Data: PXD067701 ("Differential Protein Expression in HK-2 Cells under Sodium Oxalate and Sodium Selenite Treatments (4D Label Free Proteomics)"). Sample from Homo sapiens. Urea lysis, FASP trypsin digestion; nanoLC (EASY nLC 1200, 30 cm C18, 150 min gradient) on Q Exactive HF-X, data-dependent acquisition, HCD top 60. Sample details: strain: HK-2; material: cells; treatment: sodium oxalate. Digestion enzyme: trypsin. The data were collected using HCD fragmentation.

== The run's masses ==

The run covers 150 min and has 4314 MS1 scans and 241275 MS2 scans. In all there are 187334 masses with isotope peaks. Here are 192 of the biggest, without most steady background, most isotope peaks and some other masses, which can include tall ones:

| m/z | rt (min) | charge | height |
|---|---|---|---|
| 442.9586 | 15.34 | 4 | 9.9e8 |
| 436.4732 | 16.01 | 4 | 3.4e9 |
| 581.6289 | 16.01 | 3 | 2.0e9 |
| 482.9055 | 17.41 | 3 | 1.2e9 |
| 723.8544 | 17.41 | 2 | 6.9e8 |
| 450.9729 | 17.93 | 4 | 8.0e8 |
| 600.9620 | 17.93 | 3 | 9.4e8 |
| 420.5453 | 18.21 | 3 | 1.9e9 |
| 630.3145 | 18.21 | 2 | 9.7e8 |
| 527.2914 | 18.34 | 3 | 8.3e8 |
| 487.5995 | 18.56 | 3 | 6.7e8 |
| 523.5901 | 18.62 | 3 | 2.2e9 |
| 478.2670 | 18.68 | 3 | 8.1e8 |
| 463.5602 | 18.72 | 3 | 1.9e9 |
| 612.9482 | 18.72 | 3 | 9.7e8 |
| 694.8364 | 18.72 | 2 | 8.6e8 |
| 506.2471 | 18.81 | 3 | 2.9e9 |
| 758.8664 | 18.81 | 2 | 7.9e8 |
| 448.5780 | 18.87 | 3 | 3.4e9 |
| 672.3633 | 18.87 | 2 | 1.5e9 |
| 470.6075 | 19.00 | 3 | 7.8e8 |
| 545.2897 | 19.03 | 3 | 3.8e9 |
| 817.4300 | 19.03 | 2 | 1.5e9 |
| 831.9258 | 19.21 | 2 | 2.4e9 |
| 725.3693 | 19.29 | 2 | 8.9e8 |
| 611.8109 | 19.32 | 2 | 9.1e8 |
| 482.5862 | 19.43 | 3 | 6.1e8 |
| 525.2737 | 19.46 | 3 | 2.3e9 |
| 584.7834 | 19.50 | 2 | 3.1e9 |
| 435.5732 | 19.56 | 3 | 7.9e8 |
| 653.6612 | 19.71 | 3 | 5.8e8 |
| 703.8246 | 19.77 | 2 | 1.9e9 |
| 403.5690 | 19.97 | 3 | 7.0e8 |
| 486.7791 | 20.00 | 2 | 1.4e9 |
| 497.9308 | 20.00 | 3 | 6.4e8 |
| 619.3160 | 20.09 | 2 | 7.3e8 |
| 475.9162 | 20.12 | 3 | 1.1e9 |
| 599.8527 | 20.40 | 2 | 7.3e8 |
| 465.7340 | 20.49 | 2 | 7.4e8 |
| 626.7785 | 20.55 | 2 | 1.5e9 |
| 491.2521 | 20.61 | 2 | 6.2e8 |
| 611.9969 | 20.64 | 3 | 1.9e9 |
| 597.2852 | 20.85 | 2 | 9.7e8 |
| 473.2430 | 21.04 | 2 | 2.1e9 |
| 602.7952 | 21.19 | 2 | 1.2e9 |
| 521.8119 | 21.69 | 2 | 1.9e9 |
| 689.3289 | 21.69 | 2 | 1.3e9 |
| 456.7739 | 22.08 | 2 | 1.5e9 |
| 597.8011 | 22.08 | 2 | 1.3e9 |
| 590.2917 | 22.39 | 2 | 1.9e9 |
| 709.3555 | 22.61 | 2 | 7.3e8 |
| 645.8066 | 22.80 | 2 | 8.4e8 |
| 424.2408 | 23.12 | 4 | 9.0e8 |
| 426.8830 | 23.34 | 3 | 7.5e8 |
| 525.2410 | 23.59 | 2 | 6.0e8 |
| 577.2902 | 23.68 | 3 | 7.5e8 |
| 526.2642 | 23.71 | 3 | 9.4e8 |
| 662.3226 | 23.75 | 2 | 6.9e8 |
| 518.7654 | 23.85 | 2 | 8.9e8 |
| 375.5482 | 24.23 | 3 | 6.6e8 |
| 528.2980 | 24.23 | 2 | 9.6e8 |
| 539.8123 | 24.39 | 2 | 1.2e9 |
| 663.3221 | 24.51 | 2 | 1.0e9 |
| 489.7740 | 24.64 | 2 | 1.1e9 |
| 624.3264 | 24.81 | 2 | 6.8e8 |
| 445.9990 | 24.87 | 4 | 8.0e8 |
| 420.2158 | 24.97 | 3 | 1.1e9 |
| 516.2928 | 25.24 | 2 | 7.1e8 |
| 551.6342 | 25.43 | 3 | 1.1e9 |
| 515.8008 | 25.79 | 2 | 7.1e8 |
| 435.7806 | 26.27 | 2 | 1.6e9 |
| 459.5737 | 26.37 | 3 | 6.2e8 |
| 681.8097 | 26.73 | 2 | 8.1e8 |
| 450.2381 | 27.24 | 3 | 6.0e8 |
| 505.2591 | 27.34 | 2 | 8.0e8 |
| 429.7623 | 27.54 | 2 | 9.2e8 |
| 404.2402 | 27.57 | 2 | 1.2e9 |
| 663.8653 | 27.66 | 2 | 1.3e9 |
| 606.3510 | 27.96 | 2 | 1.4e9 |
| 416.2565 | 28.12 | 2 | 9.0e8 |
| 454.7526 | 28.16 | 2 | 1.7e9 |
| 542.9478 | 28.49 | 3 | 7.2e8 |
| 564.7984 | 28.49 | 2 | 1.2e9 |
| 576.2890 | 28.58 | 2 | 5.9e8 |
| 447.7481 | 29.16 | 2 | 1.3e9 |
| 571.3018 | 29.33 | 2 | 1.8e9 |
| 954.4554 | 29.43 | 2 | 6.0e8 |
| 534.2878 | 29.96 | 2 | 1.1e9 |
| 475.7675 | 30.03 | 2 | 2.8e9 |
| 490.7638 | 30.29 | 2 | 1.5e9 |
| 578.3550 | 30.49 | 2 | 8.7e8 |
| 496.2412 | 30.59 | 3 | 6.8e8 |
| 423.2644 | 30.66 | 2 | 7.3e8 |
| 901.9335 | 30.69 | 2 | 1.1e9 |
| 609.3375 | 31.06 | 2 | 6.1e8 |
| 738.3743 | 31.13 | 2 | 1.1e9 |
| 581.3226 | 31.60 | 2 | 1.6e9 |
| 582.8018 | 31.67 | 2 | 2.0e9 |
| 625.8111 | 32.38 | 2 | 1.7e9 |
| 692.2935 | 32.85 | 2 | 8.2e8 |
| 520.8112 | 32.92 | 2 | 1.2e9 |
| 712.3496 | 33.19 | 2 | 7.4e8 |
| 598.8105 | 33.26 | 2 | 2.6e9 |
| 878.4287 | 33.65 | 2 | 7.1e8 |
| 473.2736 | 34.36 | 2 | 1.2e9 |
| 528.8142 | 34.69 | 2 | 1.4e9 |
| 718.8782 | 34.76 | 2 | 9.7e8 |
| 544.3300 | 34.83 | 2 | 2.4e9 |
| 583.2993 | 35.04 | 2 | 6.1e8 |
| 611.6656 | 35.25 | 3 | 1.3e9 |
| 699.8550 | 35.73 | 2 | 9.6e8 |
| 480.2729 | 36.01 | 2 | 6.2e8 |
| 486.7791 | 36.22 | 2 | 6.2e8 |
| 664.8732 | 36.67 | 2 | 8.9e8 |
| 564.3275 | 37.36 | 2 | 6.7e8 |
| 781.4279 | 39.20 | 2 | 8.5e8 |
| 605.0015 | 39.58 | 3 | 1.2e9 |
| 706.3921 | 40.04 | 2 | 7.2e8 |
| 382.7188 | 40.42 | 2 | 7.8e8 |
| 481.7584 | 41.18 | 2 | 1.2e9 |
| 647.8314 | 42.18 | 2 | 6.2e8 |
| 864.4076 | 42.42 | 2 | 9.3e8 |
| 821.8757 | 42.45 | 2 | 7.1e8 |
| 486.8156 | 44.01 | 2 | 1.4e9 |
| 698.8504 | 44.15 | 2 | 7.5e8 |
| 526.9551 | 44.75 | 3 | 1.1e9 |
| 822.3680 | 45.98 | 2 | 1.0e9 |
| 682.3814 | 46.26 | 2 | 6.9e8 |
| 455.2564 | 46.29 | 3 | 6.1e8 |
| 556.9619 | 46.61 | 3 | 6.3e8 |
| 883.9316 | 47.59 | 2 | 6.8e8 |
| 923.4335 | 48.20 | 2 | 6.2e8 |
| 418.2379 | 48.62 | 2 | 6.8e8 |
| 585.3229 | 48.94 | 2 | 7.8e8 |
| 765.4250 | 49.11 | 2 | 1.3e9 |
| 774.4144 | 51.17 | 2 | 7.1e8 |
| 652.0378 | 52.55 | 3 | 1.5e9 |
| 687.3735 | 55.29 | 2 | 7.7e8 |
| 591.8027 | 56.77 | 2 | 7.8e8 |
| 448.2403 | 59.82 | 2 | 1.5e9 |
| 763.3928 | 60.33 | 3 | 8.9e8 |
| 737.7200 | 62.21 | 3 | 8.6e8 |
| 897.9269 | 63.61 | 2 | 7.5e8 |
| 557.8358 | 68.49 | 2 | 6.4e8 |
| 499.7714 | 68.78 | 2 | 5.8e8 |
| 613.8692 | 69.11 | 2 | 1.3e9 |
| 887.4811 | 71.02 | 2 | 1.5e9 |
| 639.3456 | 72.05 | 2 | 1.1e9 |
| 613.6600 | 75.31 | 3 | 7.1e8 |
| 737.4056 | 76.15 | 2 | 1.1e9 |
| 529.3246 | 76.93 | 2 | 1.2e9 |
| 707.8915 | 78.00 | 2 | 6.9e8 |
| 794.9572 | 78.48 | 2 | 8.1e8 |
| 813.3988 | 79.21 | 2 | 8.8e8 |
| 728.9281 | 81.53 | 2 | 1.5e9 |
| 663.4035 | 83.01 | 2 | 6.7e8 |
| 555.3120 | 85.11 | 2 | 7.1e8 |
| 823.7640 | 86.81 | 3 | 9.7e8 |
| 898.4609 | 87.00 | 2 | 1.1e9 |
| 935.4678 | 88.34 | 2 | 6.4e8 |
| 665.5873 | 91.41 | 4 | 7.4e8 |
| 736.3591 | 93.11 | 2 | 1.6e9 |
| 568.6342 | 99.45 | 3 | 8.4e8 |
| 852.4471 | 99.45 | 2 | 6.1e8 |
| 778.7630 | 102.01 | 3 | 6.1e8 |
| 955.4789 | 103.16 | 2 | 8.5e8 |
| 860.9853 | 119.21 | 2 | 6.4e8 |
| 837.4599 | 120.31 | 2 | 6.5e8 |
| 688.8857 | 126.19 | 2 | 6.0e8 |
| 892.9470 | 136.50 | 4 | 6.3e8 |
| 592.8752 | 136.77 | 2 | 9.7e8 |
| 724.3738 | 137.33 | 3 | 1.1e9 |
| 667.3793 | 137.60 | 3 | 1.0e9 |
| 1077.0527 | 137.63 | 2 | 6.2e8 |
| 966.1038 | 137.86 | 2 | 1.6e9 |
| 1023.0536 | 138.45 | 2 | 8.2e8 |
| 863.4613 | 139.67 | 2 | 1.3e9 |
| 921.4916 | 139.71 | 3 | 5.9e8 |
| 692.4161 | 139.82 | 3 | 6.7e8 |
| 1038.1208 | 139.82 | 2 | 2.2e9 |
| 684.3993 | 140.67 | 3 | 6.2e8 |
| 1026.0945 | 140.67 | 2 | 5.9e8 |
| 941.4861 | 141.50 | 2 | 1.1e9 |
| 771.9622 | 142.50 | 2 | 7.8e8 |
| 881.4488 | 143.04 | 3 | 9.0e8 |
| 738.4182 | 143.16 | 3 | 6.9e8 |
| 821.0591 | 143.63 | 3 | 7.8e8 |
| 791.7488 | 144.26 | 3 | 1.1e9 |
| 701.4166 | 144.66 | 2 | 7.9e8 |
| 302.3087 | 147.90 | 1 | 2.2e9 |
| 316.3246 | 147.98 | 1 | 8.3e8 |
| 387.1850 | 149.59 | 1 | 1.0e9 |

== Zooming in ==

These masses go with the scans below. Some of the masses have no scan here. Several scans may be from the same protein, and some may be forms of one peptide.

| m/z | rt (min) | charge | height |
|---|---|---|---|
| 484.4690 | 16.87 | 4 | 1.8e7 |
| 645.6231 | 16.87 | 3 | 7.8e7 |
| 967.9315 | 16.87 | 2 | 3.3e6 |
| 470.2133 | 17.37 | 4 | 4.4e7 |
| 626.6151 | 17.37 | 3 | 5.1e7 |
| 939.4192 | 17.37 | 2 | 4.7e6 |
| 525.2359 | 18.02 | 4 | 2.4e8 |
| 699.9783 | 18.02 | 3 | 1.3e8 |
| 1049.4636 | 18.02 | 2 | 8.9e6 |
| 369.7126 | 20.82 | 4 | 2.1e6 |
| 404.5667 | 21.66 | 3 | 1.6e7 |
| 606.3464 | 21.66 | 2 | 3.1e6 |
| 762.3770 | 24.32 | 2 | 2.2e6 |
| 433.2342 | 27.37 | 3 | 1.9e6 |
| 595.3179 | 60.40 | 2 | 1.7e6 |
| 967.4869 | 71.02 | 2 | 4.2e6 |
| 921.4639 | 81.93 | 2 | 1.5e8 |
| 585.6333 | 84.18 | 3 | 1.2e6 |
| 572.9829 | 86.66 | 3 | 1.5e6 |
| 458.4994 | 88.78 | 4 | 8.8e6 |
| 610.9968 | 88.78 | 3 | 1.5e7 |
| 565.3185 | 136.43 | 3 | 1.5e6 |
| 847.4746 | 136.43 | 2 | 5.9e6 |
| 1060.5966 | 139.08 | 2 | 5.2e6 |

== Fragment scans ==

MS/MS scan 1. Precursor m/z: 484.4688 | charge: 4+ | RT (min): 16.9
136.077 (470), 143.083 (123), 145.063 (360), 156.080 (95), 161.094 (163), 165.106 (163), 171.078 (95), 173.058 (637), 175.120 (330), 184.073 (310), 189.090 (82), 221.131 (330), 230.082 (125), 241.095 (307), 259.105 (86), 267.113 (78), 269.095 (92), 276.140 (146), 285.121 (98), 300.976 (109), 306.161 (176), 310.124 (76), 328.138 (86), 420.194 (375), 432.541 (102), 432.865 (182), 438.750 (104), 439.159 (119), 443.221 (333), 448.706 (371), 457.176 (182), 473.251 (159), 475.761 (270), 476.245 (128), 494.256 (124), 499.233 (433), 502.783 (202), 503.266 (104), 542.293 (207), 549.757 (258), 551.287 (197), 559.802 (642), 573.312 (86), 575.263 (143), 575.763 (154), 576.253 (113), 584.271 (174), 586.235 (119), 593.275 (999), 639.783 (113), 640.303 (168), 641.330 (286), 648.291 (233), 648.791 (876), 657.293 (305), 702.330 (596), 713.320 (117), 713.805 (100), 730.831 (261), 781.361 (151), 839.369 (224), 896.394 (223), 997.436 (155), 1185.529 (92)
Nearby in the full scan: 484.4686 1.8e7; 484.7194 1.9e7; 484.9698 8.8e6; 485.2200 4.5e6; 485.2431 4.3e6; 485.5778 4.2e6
Fragment matches: 175.12 -> y1 +R, 306.16 -> y2 +M, 443.22 -> y3 +H, 542.29 -> y4 +V, 702.33 -> y5 +C(cam), 839.37 -> y6 +H, 420.19 -> y6++, 896.39 -> y7 +G, 448.71 -> y7++, 997.44 -> y8 +T, 499.23 -> y8++, 549.76 -> y9++ +T, 1185.53 -> y10 +S, 593.28 -> y10++, 657.29 -> y11++ +Q, 730.83 -> y12++ +F, 781.36 -> y13++ +T, 173.06 -> b2 +GD, 230.08 -> b3 +G, 584.27 -> y10-H2O++, 648.29 -> y11-H2O++, 648.79 -> y11-NH3++, 269.10 -> b4-H2O, 457.18 -> b6-H2O, 145.06 -> a2
Suggested sequence: GDGGSTFQSTTGHC(cam)VHMR
Conf.: 0.99
From: Heterogeneous nuclear ribonucleoprotein H (HNRNPH1, P31943)

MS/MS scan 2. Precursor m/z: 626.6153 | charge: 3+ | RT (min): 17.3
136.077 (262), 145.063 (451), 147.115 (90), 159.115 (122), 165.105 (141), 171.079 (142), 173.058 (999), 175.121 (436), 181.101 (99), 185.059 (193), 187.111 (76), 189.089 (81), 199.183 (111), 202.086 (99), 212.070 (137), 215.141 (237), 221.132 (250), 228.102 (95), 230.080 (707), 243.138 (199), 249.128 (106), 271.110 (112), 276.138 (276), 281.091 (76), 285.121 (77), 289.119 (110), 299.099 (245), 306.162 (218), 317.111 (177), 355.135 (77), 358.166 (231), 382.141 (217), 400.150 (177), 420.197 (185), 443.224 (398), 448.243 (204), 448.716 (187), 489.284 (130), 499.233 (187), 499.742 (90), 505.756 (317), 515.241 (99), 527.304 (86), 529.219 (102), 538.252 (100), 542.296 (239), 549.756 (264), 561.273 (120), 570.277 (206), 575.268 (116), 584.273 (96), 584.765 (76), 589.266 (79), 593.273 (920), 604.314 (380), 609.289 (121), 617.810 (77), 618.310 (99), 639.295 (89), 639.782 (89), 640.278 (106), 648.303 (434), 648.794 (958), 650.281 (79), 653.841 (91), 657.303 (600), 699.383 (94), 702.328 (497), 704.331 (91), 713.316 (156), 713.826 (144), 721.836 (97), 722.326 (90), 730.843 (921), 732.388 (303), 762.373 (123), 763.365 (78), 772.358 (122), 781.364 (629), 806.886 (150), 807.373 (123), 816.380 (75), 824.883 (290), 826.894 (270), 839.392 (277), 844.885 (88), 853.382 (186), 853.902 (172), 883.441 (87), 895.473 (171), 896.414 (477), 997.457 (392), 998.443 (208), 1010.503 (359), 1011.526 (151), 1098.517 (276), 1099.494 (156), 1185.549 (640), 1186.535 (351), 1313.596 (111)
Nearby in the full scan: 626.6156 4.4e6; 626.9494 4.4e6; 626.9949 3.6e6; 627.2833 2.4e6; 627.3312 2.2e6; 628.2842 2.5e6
Compared with scan 1, this peptide measures about 57.02 Da lighter. The peaks in common include scan 1's y8, y8++, y9++, y10, y10++, y11++, y12++ and y13++. Shifted by that mass: that scan's b3 to 173.06 (b2 here).
Fragment matches: 175.12 -> y1 +R, 306.16 -> y2 +M, 443.22 -> y3 +H, 542.30 -> y4 +V, 702.33 -> y5 +C(cam), 839.39 -> y6 +H, 420.20 -> y6++, 896.41 -> y7 +G, 448.72 -> y7++, 997.46 -> y8 +T, 499.23 -> y8++, 1098.52 -> y9 +T, 549.76 -> y9++, 1185.55 -> y10 +S, 593.27 -> y10++, 1313.60 -> y11 +Q, 657.30 -> y11++, 730.84 -> y12++ +F, 781.36 -> y13++ +T, 824.88 -> y14++ +S, 853.38 -> y15++ +G, 173.06 -> b2 +DG, 230.08 -> b3 +G, 317.11 -> b4 +S, 584.27 -> y10-H2O++, 584.77 -> y10-NH3++, 648.30 -> y11-H2O++, 648.79 -> y11-NH3++, 721.84 -> y12-H2O++, 722.33 -> y12-NH3++, 772.36 -> y13-H2O++, 844.89 -> y15-NH3++, 212.07 -> b3-H2O, 299.10 -> b4-H2O, 400.15 -> b5-H2O, 145.06 -> a2, 202.09 -> a3, 289.12 -> a4, 171.08 -> internal ST-H2O, 189.09 -> internal ST, 221.13 -> internal TF-CO, 249.13 -> internal TF, 276.14 -> internal FQ
Suggested sequence: DGGSTFQSTTGHC(cam)VHMR
Conf.: 0.99
From: Heterogeneous nuclear ribonucleoprotein H (HNRNPH1, P31943)

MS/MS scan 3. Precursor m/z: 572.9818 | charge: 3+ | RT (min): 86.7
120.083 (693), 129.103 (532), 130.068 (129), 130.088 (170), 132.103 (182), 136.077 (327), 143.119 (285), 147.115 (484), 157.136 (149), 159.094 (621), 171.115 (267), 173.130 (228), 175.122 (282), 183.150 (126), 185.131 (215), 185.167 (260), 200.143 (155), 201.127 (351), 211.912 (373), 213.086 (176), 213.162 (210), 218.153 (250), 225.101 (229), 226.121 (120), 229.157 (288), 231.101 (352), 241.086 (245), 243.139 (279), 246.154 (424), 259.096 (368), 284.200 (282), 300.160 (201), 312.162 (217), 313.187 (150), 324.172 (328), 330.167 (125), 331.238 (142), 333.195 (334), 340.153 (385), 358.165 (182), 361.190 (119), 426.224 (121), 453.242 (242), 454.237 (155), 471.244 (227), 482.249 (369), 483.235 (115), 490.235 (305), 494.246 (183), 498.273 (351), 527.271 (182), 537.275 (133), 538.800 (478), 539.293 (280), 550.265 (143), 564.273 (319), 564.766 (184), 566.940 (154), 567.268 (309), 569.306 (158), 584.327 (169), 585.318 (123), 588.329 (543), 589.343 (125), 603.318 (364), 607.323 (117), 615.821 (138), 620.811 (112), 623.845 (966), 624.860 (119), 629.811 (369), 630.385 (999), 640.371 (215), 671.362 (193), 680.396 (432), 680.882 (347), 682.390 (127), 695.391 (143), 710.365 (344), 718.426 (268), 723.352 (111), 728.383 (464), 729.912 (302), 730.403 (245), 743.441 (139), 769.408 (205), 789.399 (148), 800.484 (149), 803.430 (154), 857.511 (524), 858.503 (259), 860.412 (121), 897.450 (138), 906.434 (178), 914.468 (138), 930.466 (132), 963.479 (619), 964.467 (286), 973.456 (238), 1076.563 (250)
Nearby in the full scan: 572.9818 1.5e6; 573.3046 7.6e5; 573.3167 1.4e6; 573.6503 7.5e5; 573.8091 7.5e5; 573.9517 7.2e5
Fragment matches: 147.12 -> y1 +K, 333.20 -> y2 +W, 527.27 -> y4 +GH, 640.37 -> y5 +L, 769.41 -> y6 +E, 963.48 -> y8 +GH, 482.25 -> y8++, 1076.56 -> y9 +L, 538.80 -> y9++, 588.33 -> y10++ +V, 623.85 -> y11++ +A, 680.40 -> y12++ +L, 729.91 -> y13++ +V, 259.10 -> b2 +EE, 358.17 -> b3 +V, 471.24 -> b4 +L, 539.29 -> b10++, 129.10 -> y1-H2O, 130.09 -> y1-NH3, 241.09 -> b2-H2O, 340.15 -> b3-H2O, 453.24 -> b4-H2O, 231.10 -> a2, 330.17 -> a3, 284.20 -> internal VLA, 300.16 -> internal ELG, 159.09 -> imm. W
Suggested sequence: EEVLAVLGHELGHWK
Conf.: 0.99
From: CAAX prenyl protease 1 homolog (ZMPSTE24, O75844)

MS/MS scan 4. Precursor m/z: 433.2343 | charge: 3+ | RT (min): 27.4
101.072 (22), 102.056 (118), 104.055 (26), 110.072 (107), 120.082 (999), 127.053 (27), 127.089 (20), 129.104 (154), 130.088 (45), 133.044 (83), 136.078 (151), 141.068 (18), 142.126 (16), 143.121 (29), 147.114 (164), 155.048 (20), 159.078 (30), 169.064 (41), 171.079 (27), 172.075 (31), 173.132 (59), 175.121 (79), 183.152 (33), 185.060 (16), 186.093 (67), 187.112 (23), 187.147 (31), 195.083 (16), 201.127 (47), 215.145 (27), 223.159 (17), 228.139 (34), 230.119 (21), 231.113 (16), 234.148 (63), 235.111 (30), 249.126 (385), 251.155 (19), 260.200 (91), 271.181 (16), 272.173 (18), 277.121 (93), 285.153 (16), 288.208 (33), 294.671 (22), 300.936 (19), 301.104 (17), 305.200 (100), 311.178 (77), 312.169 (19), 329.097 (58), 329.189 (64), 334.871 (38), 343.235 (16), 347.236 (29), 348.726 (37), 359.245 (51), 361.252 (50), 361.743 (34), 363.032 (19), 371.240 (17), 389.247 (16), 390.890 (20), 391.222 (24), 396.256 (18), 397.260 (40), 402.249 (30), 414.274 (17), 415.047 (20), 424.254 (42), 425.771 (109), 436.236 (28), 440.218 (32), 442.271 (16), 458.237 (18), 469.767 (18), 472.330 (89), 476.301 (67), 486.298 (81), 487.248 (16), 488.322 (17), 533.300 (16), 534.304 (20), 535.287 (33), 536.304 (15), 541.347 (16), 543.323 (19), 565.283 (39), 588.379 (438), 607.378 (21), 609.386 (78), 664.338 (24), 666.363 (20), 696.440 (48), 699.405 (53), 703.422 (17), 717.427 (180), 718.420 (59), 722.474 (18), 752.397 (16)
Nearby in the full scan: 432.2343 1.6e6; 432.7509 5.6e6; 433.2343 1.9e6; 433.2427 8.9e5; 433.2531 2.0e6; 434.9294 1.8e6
Fragment matches: 175.12 -> y1 +R, 359.25 -> y3 +LA, 472.33 -> y4 +I, 609.39 -> y5 +H, 305.20 -> y5++, 722.47 -> y6 +L, 361.74 -> y6++, 397.26 -> y7++ +A, 425.77 -> y8++ +G, 476.30 -> y9++ +T, 169.06 -> b2-H2O, 329.10 -> b3-H2O, 102.06 -> a1, 159.08 -> a2, 110.07 -> imm. H, 133.04 -> imm. C(cam)
Suggested sequence: EGC(cam)TGALHILAR
Conf.: 0.90
From: Catenin beta-1 (CTNNB1, P35222) (or a close relative)

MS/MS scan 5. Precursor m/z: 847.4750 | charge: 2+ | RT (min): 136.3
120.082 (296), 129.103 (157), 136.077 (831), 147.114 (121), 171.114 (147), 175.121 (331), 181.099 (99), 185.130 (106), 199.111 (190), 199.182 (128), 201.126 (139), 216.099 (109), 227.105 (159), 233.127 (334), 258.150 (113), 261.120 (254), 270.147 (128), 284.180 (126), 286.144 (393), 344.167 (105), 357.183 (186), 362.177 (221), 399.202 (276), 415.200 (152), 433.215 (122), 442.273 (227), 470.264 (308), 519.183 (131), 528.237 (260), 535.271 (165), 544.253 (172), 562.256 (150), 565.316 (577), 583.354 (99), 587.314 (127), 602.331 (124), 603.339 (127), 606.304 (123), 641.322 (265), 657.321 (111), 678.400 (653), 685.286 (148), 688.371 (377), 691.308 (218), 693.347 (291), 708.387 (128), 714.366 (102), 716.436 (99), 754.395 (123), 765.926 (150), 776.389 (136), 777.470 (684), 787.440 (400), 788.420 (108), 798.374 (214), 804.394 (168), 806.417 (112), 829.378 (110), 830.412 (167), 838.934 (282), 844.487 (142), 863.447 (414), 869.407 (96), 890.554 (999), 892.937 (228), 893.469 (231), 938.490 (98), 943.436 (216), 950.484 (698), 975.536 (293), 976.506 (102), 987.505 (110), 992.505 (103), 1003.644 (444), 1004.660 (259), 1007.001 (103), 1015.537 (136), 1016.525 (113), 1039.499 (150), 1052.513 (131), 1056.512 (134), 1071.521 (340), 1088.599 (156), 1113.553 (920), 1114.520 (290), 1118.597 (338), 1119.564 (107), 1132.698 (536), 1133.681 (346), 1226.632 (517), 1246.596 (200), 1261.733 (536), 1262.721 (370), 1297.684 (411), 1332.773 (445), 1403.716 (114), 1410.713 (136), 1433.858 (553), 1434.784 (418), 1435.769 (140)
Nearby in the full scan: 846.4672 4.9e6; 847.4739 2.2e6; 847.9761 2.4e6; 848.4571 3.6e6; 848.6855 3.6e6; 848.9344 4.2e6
Fragment matches: 175.12 -> y1 +R, 565.32 -> y5, 678.40 -> y6 +L, 777.47 -> y7 +V, 890.55 -> y8 +L, 1003.64 -> y9 +I, 1132.70 -> y10 +E, 1261.73 -> y11 +E, 1332.77 -> y12 +A, 765.93 -> y14++ +PT, 261.12 -> b2 +YP, 362.18 -> b3 +T, 433.22 -> b4 +A, 562.26 -> b5 +E, 691.31 -> b6 +E, 804.39 -> b7 +I, 1016.53 -> b9 +LV, 344.17 -> b3-H2O, 415.20 -> b4-H2O, 544.25 -> b5-H2O, 233.13 -> a2, 776.39 -> a7, 270.15 -> internal PTA, 528.24 -> internal PTAEE, 641.32 -> internal PTAEEI, 136.08 -> imm. Y
Suggested sequence: YPTAEEILVLGGYLR
Conf.: 0.99
From: Phostensin (PPP1R18, Q6NYC8)

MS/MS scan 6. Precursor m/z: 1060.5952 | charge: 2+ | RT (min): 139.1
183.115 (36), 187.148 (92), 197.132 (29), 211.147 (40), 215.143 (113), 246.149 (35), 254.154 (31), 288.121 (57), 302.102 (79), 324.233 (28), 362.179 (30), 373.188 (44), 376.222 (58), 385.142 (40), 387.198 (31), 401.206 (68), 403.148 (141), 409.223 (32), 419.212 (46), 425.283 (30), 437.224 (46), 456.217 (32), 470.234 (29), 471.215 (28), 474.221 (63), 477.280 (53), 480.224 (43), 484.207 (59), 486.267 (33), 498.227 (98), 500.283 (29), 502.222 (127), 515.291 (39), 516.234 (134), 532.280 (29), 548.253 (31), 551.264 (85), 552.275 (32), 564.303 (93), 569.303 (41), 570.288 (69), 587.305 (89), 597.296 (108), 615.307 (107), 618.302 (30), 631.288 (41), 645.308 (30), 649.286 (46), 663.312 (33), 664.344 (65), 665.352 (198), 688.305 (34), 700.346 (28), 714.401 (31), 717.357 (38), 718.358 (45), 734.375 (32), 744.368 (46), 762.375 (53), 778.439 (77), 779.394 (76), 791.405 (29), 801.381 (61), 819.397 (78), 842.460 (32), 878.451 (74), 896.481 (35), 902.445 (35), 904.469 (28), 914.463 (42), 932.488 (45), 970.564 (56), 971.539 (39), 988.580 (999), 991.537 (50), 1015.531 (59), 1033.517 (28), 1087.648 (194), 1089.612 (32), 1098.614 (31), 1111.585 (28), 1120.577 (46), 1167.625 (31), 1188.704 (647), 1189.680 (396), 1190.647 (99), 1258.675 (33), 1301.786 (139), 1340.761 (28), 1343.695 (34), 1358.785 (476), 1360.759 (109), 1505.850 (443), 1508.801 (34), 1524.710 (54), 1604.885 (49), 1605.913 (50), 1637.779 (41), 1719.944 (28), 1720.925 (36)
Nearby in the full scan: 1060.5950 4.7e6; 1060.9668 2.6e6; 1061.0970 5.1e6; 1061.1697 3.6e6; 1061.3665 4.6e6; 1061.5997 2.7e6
Fragment matches: 376.22 -> y4, 477.28 -> y5 +T, 564.30 -> y6 +S, 665.35 -> y7 +T, 778.44 -> y8 +I, 988.58 -> y10 +PL, 1087.65 -> y11 +V, 1188.70 -> y12 +T, 1301.79 -> y13 +I, 1358.79 -> y14 +G, 1505.85 -> y15 +F, 1719.94 -> y17 +DV, 215.14 -> b2 +LT, 401.21 -> b4 +GE, 516.23 -> b5 +D, 615.31 -> b6 +V, 762.38 -> b7 +F, 819.40 -> b8 +G, 932.49 -> b9 +I, 1033.52 -> b10 +T, 970.56 -> y10-H2O, 971.54 -> y10-NH3, 197.13 -> b2-H2O, 254.15 -> b3-H2O, 498.23 -> b5-H2O, 597.30 -> b6-H2O, 744.37 -> b7-H2O, 801.38 -> b8-H2O, 914.46 -> b9-H2O, 1015.53 -> b10-H2O, 187.15 -> a2, 587.31 -> a6, 734.38 -> a7, 791.41 -> a8, 211.15 -> internal PL, 288.12 -> internal TGE, 302.10 -> internal GED, 324.23 -> internal PLI, 403.15 -> internal TGED, 425.28 -> internal PLIT
Suggested sequence: LTGEDVFGITVPLITSTTGAK
Conf.: 0.99
From: Tyrosine--tRNA ligase, mitochondrial (YARS2, Q9Y2Z4)

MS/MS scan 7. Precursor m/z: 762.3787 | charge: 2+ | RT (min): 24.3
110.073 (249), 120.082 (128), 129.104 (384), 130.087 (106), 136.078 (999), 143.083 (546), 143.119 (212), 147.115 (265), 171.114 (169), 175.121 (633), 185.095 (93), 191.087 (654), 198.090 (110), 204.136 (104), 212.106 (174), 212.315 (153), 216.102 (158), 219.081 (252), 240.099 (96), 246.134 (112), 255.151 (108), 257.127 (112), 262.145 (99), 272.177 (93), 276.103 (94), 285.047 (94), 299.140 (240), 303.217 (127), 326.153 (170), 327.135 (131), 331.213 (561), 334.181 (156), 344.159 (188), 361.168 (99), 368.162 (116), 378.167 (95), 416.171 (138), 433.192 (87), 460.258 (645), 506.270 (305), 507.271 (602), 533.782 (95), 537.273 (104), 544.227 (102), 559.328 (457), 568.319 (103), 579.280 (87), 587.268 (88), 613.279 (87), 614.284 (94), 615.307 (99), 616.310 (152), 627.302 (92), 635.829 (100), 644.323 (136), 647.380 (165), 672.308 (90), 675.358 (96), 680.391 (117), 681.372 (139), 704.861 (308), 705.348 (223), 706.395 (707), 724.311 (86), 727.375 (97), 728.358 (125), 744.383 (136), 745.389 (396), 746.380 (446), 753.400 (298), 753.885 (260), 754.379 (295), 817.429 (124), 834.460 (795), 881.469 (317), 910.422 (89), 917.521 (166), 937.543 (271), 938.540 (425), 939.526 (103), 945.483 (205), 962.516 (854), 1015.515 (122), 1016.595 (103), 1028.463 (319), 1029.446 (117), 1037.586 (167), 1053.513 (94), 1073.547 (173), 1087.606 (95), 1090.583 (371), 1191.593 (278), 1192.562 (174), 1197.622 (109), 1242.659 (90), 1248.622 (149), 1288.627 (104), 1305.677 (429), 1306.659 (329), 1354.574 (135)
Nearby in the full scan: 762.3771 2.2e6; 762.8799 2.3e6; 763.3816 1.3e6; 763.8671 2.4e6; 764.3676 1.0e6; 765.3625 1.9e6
Fragment matches: 175.12 -> y1 +R, 331.21 -> y3 +GV, 460.26 -> y4 +E, 559.33 -> y5 +V, 706.40 -> y6 +F, 834.46 -> y7 +Q, 962.52 -> y8 +Q, 1090.58 -> y9 +Q, 1248.62 -> y11 +GT, 1305.68 -> y12 +G, 219.08 -> b2 +SM, 276.10 -> b3 +G, 817.43 -> y7-NH3, 945.48 -> y8-NH3, 1073.55 -> y9-NH3, 537.27 -> y9-NH3++, 616.31 -> y11-NH3++, 1288.63 -> y12-NH3, 644.32 -> y12-H2O++, 416.17 -> b5-H2O, 544.23 -> b6-H2O, 191.09 -> a2, 198.09 -> internal GGT-H2O, 216.10 -> internal GGT, 344.16 -> internal GGTQ, 120.08 -> imm. F
Suggested sequence: SMGGTQQQFVEGVR
Conf.: 0.99
From: Catenin beta-1 (CTNNB1, P35222)

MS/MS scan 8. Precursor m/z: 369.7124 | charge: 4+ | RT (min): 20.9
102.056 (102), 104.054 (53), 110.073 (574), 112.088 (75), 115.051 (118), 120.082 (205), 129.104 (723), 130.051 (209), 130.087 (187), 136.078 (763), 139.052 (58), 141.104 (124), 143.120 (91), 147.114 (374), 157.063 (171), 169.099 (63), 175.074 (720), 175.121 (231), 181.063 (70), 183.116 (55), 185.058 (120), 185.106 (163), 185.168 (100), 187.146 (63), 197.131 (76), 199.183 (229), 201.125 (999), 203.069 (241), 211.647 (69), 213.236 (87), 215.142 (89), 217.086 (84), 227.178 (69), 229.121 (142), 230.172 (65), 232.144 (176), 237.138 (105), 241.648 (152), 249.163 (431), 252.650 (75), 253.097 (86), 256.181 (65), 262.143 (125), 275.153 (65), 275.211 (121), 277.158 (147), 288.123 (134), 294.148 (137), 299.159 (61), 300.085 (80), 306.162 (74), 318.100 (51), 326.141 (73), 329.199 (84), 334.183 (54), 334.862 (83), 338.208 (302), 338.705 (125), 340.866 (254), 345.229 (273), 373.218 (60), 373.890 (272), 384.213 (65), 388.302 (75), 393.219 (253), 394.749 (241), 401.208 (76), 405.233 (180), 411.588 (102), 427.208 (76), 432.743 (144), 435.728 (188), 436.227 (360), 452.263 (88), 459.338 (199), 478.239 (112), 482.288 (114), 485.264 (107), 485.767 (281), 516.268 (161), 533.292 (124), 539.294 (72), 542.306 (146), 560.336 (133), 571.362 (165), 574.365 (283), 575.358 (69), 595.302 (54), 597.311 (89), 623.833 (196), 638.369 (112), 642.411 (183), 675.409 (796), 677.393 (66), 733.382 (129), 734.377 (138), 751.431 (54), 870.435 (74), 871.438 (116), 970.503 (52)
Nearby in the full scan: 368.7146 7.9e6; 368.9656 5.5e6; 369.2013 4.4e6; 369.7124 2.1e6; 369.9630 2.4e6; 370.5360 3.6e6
Fragment matches: 175.12 -> y1 +R, 232.14 -> y2 +G, 345.23 -> y3 +L, 482.29 -> y4 +H, 241.65 -> y4++, 597.31 -> y5 +D, 299.16 -> y5++, 384.21 -> y7++ +GI, 432.74 -> y8++ +P, 340.87 -> y9+++ +R, 560.34 -> y10++ +V, 373.89 -> y10+++, 411.59 -> y11+++ +L, 102.06 -> a1, 110.07 -> imm. H, 112.09 -> imm. R-NH3
Suggested sequence: ENLVRPGIDHLGR
Conf.: 0.90
From: SR-related and CTD-associated factor 8 (SCAF8, Q9UPN6)

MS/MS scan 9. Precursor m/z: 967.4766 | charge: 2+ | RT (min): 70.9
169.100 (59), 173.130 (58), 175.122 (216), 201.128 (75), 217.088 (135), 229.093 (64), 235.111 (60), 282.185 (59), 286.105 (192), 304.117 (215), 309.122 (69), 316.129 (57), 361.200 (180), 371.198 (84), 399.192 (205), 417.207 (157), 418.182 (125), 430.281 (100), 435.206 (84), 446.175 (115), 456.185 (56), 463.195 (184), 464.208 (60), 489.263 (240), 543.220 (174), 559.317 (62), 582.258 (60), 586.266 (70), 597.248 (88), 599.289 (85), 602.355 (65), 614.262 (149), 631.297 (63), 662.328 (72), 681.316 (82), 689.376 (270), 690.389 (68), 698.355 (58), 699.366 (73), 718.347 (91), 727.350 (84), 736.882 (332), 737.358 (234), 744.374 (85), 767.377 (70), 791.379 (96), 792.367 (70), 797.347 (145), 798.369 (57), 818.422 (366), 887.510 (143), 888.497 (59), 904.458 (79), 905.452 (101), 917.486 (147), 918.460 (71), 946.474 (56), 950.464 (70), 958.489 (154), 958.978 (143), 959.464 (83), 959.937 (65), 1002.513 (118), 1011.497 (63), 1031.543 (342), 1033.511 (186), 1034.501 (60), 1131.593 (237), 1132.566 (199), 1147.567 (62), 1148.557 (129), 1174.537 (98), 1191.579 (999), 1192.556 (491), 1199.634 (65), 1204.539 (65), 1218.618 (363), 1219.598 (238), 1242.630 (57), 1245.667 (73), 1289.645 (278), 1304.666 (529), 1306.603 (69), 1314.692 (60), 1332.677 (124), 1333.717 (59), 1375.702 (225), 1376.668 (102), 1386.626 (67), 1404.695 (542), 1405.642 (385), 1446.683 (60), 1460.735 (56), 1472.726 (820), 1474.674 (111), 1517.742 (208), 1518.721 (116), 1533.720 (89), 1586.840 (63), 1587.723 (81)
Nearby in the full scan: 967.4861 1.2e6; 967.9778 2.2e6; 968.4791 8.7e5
Fragment matches: 175.12 -> y1 +R, 430.28 -> y4 +AAI, 559.32 -> y5 +E, 887.51 -> y8 +SQL, 1002.51 -> y9 +D, 1131.59 -> y10 +E, 1218.62 -> y11 +S, 1289.65 -> y12 +A, 1404.70 -> y13 +D, 1517.74 -> y14 +I, 217.09 -> b2 +SE, 304.12 -> b3 +S, 417.21 -> b4 +L, 1386.63 -> y13-H2O, 286.11 -> b3-H2O, 399.19 -> b4-H2O, 698.36 -> b7-H2O, 958.49 -> precursor-H2O++, 958.98 -> precursor-NH3++
Suggested sequence: SESLIDASEDSQLEAAIR
Conf.: 0.90

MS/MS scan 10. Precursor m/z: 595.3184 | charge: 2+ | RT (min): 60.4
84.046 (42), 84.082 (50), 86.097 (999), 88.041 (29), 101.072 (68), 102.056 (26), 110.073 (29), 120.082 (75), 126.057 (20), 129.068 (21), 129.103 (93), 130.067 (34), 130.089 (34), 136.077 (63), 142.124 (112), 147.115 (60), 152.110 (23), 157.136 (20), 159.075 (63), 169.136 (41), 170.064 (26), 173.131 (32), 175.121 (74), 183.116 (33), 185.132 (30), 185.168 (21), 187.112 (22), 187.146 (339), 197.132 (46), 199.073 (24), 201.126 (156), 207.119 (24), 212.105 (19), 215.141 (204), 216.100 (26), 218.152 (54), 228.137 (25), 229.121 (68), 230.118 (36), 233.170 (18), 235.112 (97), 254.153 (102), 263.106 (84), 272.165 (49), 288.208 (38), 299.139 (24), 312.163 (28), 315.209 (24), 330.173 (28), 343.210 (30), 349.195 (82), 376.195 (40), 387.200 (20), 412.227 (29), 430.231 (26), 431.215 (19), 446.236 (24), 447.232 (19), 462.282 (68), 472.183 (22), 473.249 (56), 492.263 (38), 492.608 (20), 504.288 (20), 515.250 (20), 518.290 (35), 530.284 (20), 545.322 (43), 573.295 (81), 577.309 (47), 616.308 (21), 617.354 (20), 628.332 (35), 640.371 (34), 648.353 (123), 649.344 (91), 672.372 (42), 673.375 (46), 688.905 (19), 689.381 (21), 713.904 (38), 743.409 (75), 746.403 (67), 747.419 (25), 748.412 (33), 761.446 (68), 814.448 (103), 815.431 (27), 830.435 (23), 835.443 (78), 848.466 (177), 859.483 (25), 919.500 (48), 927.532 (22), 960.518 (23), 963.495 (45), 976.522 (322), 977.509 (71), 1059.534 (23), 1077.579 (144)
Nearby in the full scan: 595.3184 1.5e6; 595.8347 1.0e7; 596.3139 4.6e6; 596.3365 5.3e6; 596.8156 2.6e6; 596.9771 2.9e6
Fragment matches: 175.12 -> y1 +R, 573.30 -> y5, 672.37 -> y6 +V, 743.41 -> y7 +A, 814.45 -> y8 +A, 927.53 -> y9 +L, 263.11 -> b2 +DF, 376.20 -> b3 +L, 447.23 -> b4 +A, 88.04 -> a1, 235.11 -> a2, 228.14 -> internal AVG, 86.10 -> imm. L/I, 110.07 -> imm. H, 120.08 -> imm. F
Suggested sequence: DFLAAVGGHFR
Conf.: 0.70
From: Tyrosine--tRNA ligase, mitochondrial (YARS2, Q9Y2Z4), if the peptide is right

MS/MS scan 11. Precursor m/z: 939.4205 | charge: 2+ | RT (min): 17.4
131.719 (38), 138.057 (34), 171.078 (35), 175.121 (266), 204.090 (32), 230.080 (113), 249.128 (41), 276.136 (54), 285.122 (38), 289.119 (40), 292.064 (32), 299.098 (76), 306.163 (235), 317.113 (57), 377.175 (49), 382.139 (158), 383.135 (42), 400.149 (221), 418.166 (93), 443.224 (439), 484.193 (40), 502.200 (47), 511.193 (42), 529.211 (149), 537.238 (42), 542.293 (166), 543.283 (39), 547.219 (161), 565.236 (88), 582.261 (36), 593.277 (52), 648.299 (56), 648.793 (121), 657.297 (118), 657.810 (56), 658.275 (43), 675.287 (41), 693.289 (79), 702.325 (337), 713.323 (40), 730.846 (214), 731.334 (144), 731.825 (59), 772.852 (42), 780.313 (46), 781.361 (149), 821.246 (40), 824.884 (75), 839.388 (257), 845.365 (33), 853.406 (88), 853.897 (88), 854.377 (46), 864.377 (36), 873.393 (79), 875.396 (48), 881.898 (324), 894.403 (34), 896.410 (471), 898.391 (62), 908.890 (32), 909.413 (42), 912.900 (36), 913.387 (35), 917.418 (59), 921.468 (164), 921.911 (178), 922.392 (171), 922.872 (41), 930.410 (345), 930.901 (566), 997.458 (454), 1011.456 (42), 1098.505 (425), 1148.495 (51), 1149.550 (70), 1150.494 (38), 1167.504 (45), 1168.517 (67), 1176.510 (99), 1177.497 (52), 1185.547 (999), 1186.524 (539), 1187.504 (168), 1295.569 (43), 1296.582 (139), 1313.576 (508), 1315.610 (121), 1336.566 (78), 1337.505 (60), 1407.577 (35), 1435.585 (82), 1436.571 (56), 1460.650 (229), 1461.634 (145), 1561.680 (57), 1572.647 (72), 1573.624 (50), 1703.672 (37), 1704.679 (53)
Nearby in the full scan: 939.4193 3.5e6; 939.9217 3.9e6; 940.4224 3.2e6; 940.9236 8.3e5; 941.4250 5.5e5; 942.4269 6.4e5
Same neutral mass as scan 2, in a different charge state and at about the same time. The peaks in common include that scan's y9, y10, y10++, y11, y11++, y12++, y13++ and y14++.
Fragment matches: 175.12 -> y1 +R, 306.16 -> y2 +M, 443.22 -> y3 +H, 542.29 -> y4 +V, 702.33 -> y5 +C(cam), 839.39 -> y6 +H, 896.41 -> y7 +G, 997.46 -> y8 +T, 1098.51 -> y9 +T, 1185.55 -> y10 +S, 593.28 -> y10++, 1313.58 -> y11 +Q, 657.30 -> y11++, 1460.65 -> y12 +F, 730.85 -> y12++, 781.36 -> y13++ +T, 824.88 -> y14++ +S, 853.41 -> y15++ +G, 881.90 -> y16++ +G, 230.08 -> b3 +DGG, 317.11 -> b4 +S, 418.17 -> b5 +T, 565.24 -> b6 +F, 693.29 -> b7 +Q, 780.31 -> b8 +S, 1176.51 -> b12, 1435.59 -> b14 +C(cam)V, 1572.65 -> b15 +H, 1703.67 -> b16 +M, 1167.50 -> y10-H2O, 1168.52 -> y10-NH3, 1295.57 -> y11-H2O, 1296.58 -> y11-NH3, 648.30 -> y11-H2O++, 648.79 -> y11-NH3++, 772.85 -> y13-NH3++, 873.39 -> y16-NH3++, 299.10 -> b4-H2O, 400.15 -> b5-H2O, 547.22 -> b6-H2O, 675.29 -> b7-H2O, 289.12 -> a4, 537.24 -> a6, 930.41 -> precursor-H2O++, 930.90 -> precursor-NH3++, 249.13 -> internal TF, 276.14 -> internal FQ, 1704.68 -> b16 13C
Suggested sequence: DGGSTFQSTTGHC(cam)VHMR
Conf.: 0.99
From: Heterogeneous nuclear ribonucleoprotein H (HNRNPH1, P31943)

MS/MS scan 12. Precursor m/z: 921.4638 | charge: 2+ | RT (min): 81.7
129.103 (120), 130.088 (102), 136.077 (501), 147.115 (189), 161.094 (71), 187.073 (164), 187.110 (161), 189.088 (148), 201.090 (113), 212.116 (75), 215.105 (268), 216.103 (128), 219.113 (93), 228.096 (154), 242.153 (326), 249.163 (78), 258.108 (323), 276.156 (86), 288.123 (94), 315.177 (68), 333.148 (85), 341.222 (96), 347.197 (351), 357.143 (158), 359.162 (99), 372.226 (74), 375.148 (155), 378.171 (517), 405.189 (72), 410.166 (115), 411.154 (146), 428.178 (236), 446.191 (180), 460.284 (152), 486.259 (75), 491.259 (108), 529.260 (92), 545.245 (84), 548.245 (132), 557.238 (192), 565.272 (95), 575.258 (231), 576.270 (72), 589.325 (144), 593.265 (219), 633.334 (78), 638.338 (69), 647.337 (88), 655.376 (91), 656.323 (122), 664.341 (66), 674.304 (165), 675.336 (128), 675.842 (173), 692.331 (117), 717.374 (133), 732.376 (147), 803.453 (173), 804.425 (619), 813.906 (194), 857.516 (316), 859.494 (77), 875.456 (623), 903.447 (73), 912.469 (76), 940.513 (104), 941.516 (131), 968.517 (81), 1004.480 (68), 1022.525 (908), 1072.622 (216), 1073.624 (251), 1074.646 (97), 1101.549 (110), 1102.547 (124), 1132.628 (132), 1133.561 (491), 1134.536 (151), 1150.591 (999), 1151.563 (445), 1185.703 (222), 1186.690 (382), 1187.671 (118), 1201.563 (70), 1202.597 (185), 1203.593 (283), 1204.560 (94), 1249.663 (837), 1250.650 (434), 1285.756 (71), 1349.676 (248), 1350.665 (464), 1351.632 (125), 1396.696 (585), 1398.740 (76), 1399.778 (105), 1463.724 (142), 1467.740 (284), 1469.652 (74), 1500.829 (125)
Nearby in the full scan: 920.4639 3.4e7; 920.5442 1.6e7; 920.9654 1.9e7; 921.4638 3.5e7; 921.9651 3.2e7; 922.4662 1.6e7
Fragment matches: 147.12 -> y1 +K, 276.16 -> y2 +E, 347.20 -> y3 +A, 460.28 -> y4 +I, 589.33 -> y5 +E, 717.37 -> y6 +Q, 804.43 -> y7 +S, 875.46 -> y8 +A, 1022.53 -> y9 +F, 1150.59 -> y10 +Q, 1249.66 -> y11 +V, 1396.70 -> y12 +F, 1467.74 -> y13 +A, 189.09 -> b2 +ST, 375.15 -> b4 +GE, 446.19 -> b5 +A, 593.27 -> b6 +F, 692.33 -> b7 +V, 129.10 -> y1-H2O, 130.09 -> y1-NH3, 1133.56 -> y10-NH3, 228.10 -> b3-H2O, 357.14 -> b4-H2O, 428.18 -> b5-H2O, 575.26 -> b6-H2O, 674.30 -> b7-H2O, 161.09 -> a2, 565.27 -> a6, 664.34 -> a7, 912.47 -> precursor-H2O++, 187.07 -> internal GE, 201.09 -> internal EA, 219.11 -> internal AF, 288.12 -> internal TGE, 359.16 -> internal TGEA
Suggested sequence: STGEAFVQFASQEIAEK
Conf.: 0.99
From: Heterogeneous nuclear ribonucleoprotein H (HNRNPH1, P31943) (or a close relative)

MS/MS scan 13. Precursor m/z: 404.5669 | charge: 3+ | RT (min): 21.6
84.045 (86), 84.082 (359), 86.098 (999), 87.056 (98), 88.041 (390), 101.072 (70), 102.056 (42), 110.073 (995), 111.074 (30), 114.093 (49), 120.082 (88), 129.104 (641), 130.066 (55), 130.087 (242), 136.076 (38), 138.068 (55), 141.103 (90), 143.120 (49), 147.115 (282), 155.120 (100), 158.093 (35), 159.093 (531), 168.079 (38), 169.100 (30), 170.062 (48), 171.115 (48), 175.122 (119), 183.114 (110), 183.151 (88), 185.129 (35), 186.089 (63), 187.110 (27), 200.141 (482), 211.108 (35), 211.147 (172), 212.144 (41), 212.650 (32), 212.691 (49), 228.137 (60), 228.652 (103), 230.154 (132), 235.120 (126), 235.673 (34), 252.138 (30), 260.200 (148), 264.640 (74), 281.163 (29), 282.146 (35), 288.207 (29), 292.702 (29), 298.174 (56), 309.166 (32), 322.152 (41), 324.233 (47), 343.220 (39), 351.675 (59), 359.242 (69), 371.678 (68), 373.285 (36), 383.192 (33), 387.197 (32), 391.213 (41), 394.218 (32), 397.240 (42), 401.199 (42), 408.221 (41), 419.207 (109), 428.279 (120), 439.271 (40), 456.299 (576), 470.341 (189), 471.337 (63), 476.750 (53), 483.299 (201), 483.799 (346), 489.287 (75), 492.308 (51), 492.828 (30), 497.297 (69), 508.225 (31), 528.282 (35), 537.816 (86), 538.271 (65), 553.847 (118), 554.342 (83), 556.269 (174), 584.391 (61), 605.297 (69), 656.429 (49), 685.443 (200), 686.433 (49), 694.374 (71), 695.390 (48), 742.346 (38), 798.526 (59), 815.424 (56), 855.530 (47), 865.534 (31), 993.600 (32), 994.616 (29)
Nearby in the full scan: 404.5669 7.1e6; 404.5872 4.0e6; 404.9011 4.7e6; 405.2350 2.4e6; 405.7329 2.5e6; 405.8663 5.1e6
Fragment matches: 147.12 -> y1 +K, 260.20 -> y2 +I, 373.29 -> y3 +L, 470.34 -> y4 +P, 235.67 -> y4++, 656.43 -> y5 +W, 397.24 -> y6++ +H, 489.29 -> y8++ +PS, 537.82 -> y9++ +P, 235.12 -> b2 +HP, 419.21 -> b4 +PS, 556.27 -> b5 +H, 742.35 -> b6 +W, 371.68 -> b6++, 476.75 -> b8++ +PL, 129.10 -> y1-H2O, 130.09 -> y1-NH3, 401.20 -> b4-H2O, 391.21 -> a4, 282.15 -> internal PPS, 322.15 -> internal PSH, 324.23 -> internal PLI, 84.08 -> imm. K-NH3, 86.10 -> imm. L/I, 110.07 -> imm. H, 159.09 -> imm. W
Suggested sequence: HPPSHWPLIK
Conf.: 0.99
From: Catenin beta-1 (CTNNB1, P35222)

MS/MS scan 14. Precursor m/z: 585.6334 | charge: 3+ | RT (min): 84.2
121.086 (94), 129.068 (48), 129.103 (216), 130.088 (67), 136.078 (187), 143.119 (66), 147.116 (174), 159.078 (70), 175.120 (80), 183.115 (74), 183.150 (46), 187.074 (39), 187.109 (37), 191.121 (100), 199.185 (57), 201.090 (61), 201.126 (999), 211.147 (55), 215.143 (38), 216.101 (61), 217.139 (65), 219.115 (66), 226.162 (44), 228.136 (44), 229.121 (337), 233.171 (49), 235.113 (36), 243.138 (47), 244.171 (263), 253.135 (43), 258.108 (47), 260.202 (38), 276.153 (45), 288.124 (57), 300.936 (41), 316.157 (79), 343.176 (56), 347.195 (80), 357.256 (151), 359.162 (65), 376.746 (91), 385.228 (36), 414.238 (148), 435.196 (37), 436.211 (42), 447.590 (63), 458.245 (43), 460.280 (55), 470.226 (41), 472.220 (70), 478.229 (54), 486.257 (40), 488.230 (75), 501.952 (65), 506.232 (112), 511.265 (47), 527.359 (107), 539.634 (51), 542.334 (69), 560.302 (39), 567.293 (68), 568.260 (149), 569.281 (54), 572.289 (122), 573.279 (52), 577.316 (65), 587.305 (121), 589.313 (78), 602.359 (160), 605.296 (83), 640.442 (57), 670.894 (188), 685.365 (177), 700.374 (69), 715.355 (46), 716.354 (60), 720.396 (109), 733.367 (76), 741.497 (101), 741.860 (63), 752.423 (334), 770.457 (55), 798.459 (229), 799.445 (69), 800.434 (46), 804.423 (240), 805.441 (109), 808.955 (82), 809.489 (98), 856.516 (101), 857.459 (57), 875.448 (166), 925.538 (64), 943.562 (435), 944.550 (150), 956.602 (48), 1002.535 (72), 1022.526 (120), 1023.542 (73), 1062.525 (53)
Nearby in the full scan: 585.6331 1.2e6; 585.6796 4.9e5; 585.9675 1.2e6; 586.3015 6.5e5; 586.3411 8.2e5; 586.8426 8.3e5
Fragment matches: 147.12 -> y1 +K, 276.15 -> y2 +E, 347.20 -> y3 +A, 460.28 -> y4 +I, 589.31 -> y5 +E, 804.42 -> y7 +SQ, 875.45 -> y8 +A, 1022.53 -> y9 +F, 159.08 -> b2 +TG, 288.12 -> b3 +E, 359.16 -> b4 +A, 506.23 -> b5 +F, 605.30 -> b6 +V, 733.37 -> b7 +Q, 129.10 -> y1-H2O, 130.09 -> y1-NH3, 572.29 -> y5-NH3, 857.46 -> y8-H2O, 567.29 -> y10-NH3++, 715.36 -> b7-H2O
Suggested sequence: TGEAFVQFASQEIAEK
Conf.: 0.45
Runners-up: TGEAFVQFASQELAEK (0.45)
The sequence fits with Ile and with Leu.
From: Heterogeneous nuclear ribonucleoprotein H (HNRNPH1, P31943) (or a close relative)

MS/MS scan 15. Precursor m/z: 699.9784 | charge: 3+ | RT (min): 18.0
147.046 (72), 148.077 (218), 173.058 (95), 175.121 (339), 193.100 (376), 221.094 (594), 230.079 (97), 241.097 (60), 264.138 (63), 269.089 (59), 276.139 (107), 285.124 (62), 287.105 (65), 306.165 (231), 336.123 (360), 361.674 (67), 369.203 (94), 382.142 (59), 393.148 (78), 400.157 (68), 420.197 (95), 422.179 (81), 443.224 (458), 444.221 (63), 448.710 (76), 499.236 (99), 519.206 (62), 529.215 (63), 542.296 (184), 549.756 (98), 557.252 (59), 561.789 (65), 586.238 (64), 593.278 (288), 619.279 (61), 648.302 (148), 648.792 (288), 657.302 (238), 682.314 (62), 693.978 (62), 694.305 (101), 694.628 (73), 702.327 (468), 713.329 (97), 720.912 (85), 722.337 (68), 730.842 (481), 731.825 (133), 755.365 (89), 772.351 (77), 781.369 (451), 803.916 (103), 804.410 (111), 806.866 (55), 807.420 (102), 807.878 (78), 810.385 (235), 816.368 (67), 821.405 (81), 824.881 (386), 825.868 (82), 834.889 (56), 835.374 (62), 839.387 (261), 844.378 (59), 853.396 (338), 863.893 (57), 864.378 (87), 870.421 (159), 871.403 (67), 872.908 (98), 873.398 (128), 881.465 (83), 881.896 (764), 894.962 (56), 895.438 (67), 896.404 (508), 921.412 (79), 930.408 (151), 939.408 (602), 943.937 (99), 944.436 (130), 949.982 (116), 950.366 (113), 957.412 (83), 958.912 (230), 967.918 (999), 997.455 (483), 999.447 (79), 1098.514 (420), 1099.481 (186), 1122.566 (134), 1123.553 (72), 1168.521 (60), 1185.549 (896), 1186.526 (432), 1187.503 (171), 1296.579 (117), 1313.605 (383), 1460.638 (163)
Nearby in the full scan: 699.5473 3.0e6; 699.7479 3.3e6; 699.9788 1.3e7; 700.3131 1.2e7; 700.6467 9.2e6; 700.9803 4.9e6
Compared with scan 1, this peptide measures about 163.07 Da heavier. Recurring here: that scan's y8, y8++, y9++, y10, y10++, y11++, y12++ and y13++. Moved by the same mass: scan 1's b2 to 336.12 (b3 here), b3 to 393.15 (b4 here).
Fragment matches: 175.12 -> y1 +R, 306.17 -> y2 +M, 443.22 -> y3 +H, 542.30 -> y4 +V, 702.33 -> y5 +C(cam), 839.39 -> y6 +H, 420.20 -> y6++, 896.40 -> y7 +G, 448.71 -> y7++, 997.46 -> y8 +T, 499.24 -> y8++, 1098.51 -> y9 +T, 549.76 -> y9++, 1185.55 -> y10 +S, 593.28 -> y10++, 1313.61 -> y11 +Q, 657.30 -> y11++, 1460.64 -> y12 +F, 730.84 -> y12++, 781.37 -> y13++ +T, 824.88 -> y14++ +S, 853.40 -> y15++ +G, 881.90 -> y16++ +G, 939.41 -> y17++ +D, 967.92 -> y18++ +G, 221.09 -> b2 +YG, 336.12 -> b3 +D, 393.15 -> b4 +G, 1168.52 -> y10-NH3, 1296.58 -> y11-NH3, 648.30 -> y11-H2O++, 648.79 -> y11-NH3++, 722.34 -> y12-NH3++, 772.35 -> y13-H2O++, 816.37 -> y14-NH3++, 844.38 -> y15-H2O++, 872.91 -> y16-H2O++, 873.40 -> y16-NH3++, 930.41 -> y17-H2O++, 958.91 -> y18-H2O++, 193.10 -> a2, 693.98 -> precursor-H2O+++, 694.31 -> precursor-NH3+++, 173.06 -> internal GD, 230.08 -> internal GDG, 276.14 -> internal FQ, 287.11 -> internal GDGG
Suggested sequence: YGDGGSTFQSTTGHC(cam)VHMR
Conf.: 0.99
From: Heterogeneous nuclear ribonucleoprotein H (HNRNPH1, P31943)

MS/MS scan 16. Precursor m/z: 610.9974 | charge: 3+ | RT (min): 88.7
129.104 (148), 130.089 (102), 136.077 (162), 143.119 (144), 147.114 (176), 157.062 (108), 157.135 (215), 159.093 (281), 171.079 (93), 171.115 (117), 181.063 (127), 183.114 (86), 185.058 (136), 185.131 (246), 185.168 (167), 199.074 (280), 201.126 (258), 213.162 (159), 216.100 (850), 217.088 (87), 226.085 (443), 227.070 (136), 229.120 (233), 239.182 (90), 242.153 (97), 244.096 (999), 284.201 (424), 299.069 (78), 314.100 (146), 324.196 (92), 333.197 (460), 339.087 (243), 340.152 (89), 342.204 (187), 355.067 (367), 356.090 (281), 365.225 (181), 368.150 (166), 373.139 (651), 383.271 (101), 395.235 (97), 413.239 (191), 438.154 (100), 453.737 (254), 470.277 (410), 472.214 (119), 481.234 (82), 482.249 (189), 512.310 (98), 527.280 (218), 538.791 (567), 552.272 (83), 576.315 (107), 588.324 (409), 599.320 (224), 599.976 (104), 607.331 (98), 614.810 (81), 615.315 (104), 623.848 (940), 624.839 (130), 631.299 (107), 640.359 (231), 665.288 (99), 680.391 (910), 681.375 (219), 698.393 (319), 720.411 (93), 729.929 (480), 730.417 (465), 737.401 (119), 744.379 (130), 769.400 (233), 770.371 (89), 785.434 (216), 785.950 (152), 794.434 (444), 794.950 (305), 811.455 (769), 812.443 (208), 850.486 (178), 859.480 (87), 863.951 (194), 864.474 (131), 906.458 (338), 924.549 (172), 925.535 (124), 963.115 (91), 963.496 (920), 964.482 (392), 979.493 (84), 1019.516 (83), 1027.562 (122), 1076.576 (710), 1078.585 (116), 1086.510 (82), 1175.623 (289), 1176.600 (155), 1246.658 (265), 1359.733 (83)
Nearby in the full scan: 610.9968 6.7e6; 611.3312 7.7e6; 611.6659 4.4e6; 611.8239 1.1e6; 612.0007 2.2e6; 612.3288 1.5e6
Against scan 3, this peptide measures about 114.05 Da heavier. Recurring here: scan 3's y8, y8++, y9, y9++, y10++, y11++, y12++ and y13++. Moved by the same mass: scan 3's b2 to 373.14 (b3 here), b3 to 472.21 (b4 here).
Fragment matches: 147.11 -> y1 +K, 333.20 -> y2 +W, 527.28 -> y4 +GH, 640.36 -> y5 +L, 769.40 -> y6 +E, 906.46 -> y7 +H, 453.74 -> y7++, 963.50 -> y8 +G, 482.25 -> y8++, 1076.58 -> y9 +L, 538.79 -> y9++, 1175.62 -> y10 +V, 588.32 -> y10++, 1246.66 -> y11 +A, 623.85 -> y11++, 1359.73 -> y12 +L, 680.39 -> y12++, 729.93 -> y13++ +V, 794.43 -> y14++ +E, 244.10 -> b2 +NE, 373.14 -> b3 +E, 472.21 -> b4 +V, 681.38 -> b13++, 129.10 -> y1-H2O, 130.09 -> y1-NH3, 615.32 -> y11-NH3++, 785.43 -> y14-H2O++, 226.09 -> b2-H2O, 227.07 -> b2-NH3, 737.40 -> b7-H2O, 850.49 -> b8-H2O, 216.10 -> a2, 143.12 -> internal AV-CO, 157.14 -> internal LA-CO, 171.12 -> internal AV, 185.13 -> internal LA, 185.17 -> internal VL-CO, 201.13 -> internal EV-CO, 213.16 -> internal VL, 229.12 -> internal EV, 284.20 -> internal VLA, 324.20 -> internal EVL-H2O, 342.20 -> internal EVL, 383.27 -> internal VLAV, 159.09 -> imm. W
Suggested sequence: NEEVLAVLGHELGHWK
Conf.: 0.99
From: CAAX prenyl protease 1 homolog (ZMPSTE24, O75844)

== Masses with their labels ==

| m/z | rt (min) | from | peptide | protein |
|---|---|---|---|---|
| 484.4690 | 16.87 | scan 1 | GDGGSTFQSTTGHC(cam)VHMR | HNRNPH1 |
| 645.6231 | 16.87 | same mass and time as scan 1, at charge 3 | GDGGSTFQSTTGHC(cam)VHMR | HNRNPH1 |
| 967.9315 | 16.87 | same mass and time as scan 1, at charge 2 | GDGGSTFQSTTGHC(cam)VHMR | HNRNPH1 |
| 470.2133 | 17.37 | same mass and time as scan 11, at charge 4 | DGGSTFQSTTGHC(cam)VHMR | HNRNPH1 |
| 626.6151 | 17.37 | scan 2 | DGGSTFQSTTGHC(cam)VHMR | HNRNPH1 |
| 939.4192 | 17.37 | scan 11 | DGGSTFQSTTGHC(cam)VHMR | HNRNPH1 |
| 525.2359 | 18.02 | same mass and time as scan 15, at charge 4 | YGDGGSTFQSTTGHC(cam)VHMR | HNRNPH1 |
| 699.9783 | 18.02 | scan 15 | YGDGGSTFQSTTGHC(cam)VHMR | HNRNPH1 |
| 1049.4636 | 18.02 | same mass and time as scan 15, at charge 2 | YGDGGSTFQSTTGHC(cam)VHMR | HNRNPH1 |
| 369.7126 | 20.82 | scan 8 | ENLVRPGIDHLGR | SCAF8 |
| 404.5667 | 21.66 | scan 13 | HPPSHWPLIK | CTNNB1 |
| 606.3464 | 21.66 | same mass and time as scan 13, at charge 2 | HPPSHWPLIK | CTNNB1 |
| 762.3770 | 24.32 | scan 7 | SMGGTQQQFVEGVR | CTNNB1 |
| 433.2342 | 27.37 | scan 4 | EGC(cam)TGALHILAR | CTNNB1 (or a close relative) |
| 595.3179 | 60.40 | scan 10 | DFLAAVGGHFR (uncertain) | YARS2, if the peptide is right |
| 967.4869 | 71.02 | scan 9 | SESLIDASEDSQLEAAIR | - |
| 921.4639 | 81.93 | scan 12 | STGEAFVQFASQEIAEK | HNRNPH1 (or a close relative) |
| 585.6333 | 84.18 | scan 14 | TGEAFVQFASQEIAEK (I or L uncertain) | HNRNPH1 (or a close relative) |
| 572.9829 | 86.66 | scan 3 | EEVLAVLGHELGHWK | ZMPSTE24 |
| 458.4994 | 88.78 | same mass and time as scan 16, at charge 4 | NEEVLAVLGHELGHWK | ZMPSTE24 |
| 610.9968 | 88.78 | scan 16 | NEEVLAVLGHELGHWK | ZMPSTE24 |
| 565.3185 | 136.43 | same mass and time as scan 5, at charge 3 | YPTAEEILVLGGYLR | PPP1R18 |
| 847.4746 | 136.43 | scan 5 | YPTAEEILVLGGYLR | PPP1R18 |
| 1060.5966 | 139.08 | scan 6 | LTGEDVFGITVPLITSTTGAK | YARS2 |

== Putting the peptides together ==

- Scans 1, 2, 11, 12, 14 and 15: 5 peptides of Heterogeneous nuclear ribonucleoprotein H (HNRNPH1, P31943). These scans cover residues 151-167 and 276-294 of its 449 residues. 2 of the peptides could also come from a close relative.
- Scans 3 and 16: 2 peptides of CAAX prenyl protease 1 homolog (ZMPSTE24, O75844). These scans cover residues 326-341 of its 475 residues.
- Scans 4, 7 and 13: 3 peptides of Catenin beta-1 (CTNNB1, P35222). These scans cover residues 499-508, 552-565 and 571-582 of its 781 residues. 1 of the peptides could also come from a close relative.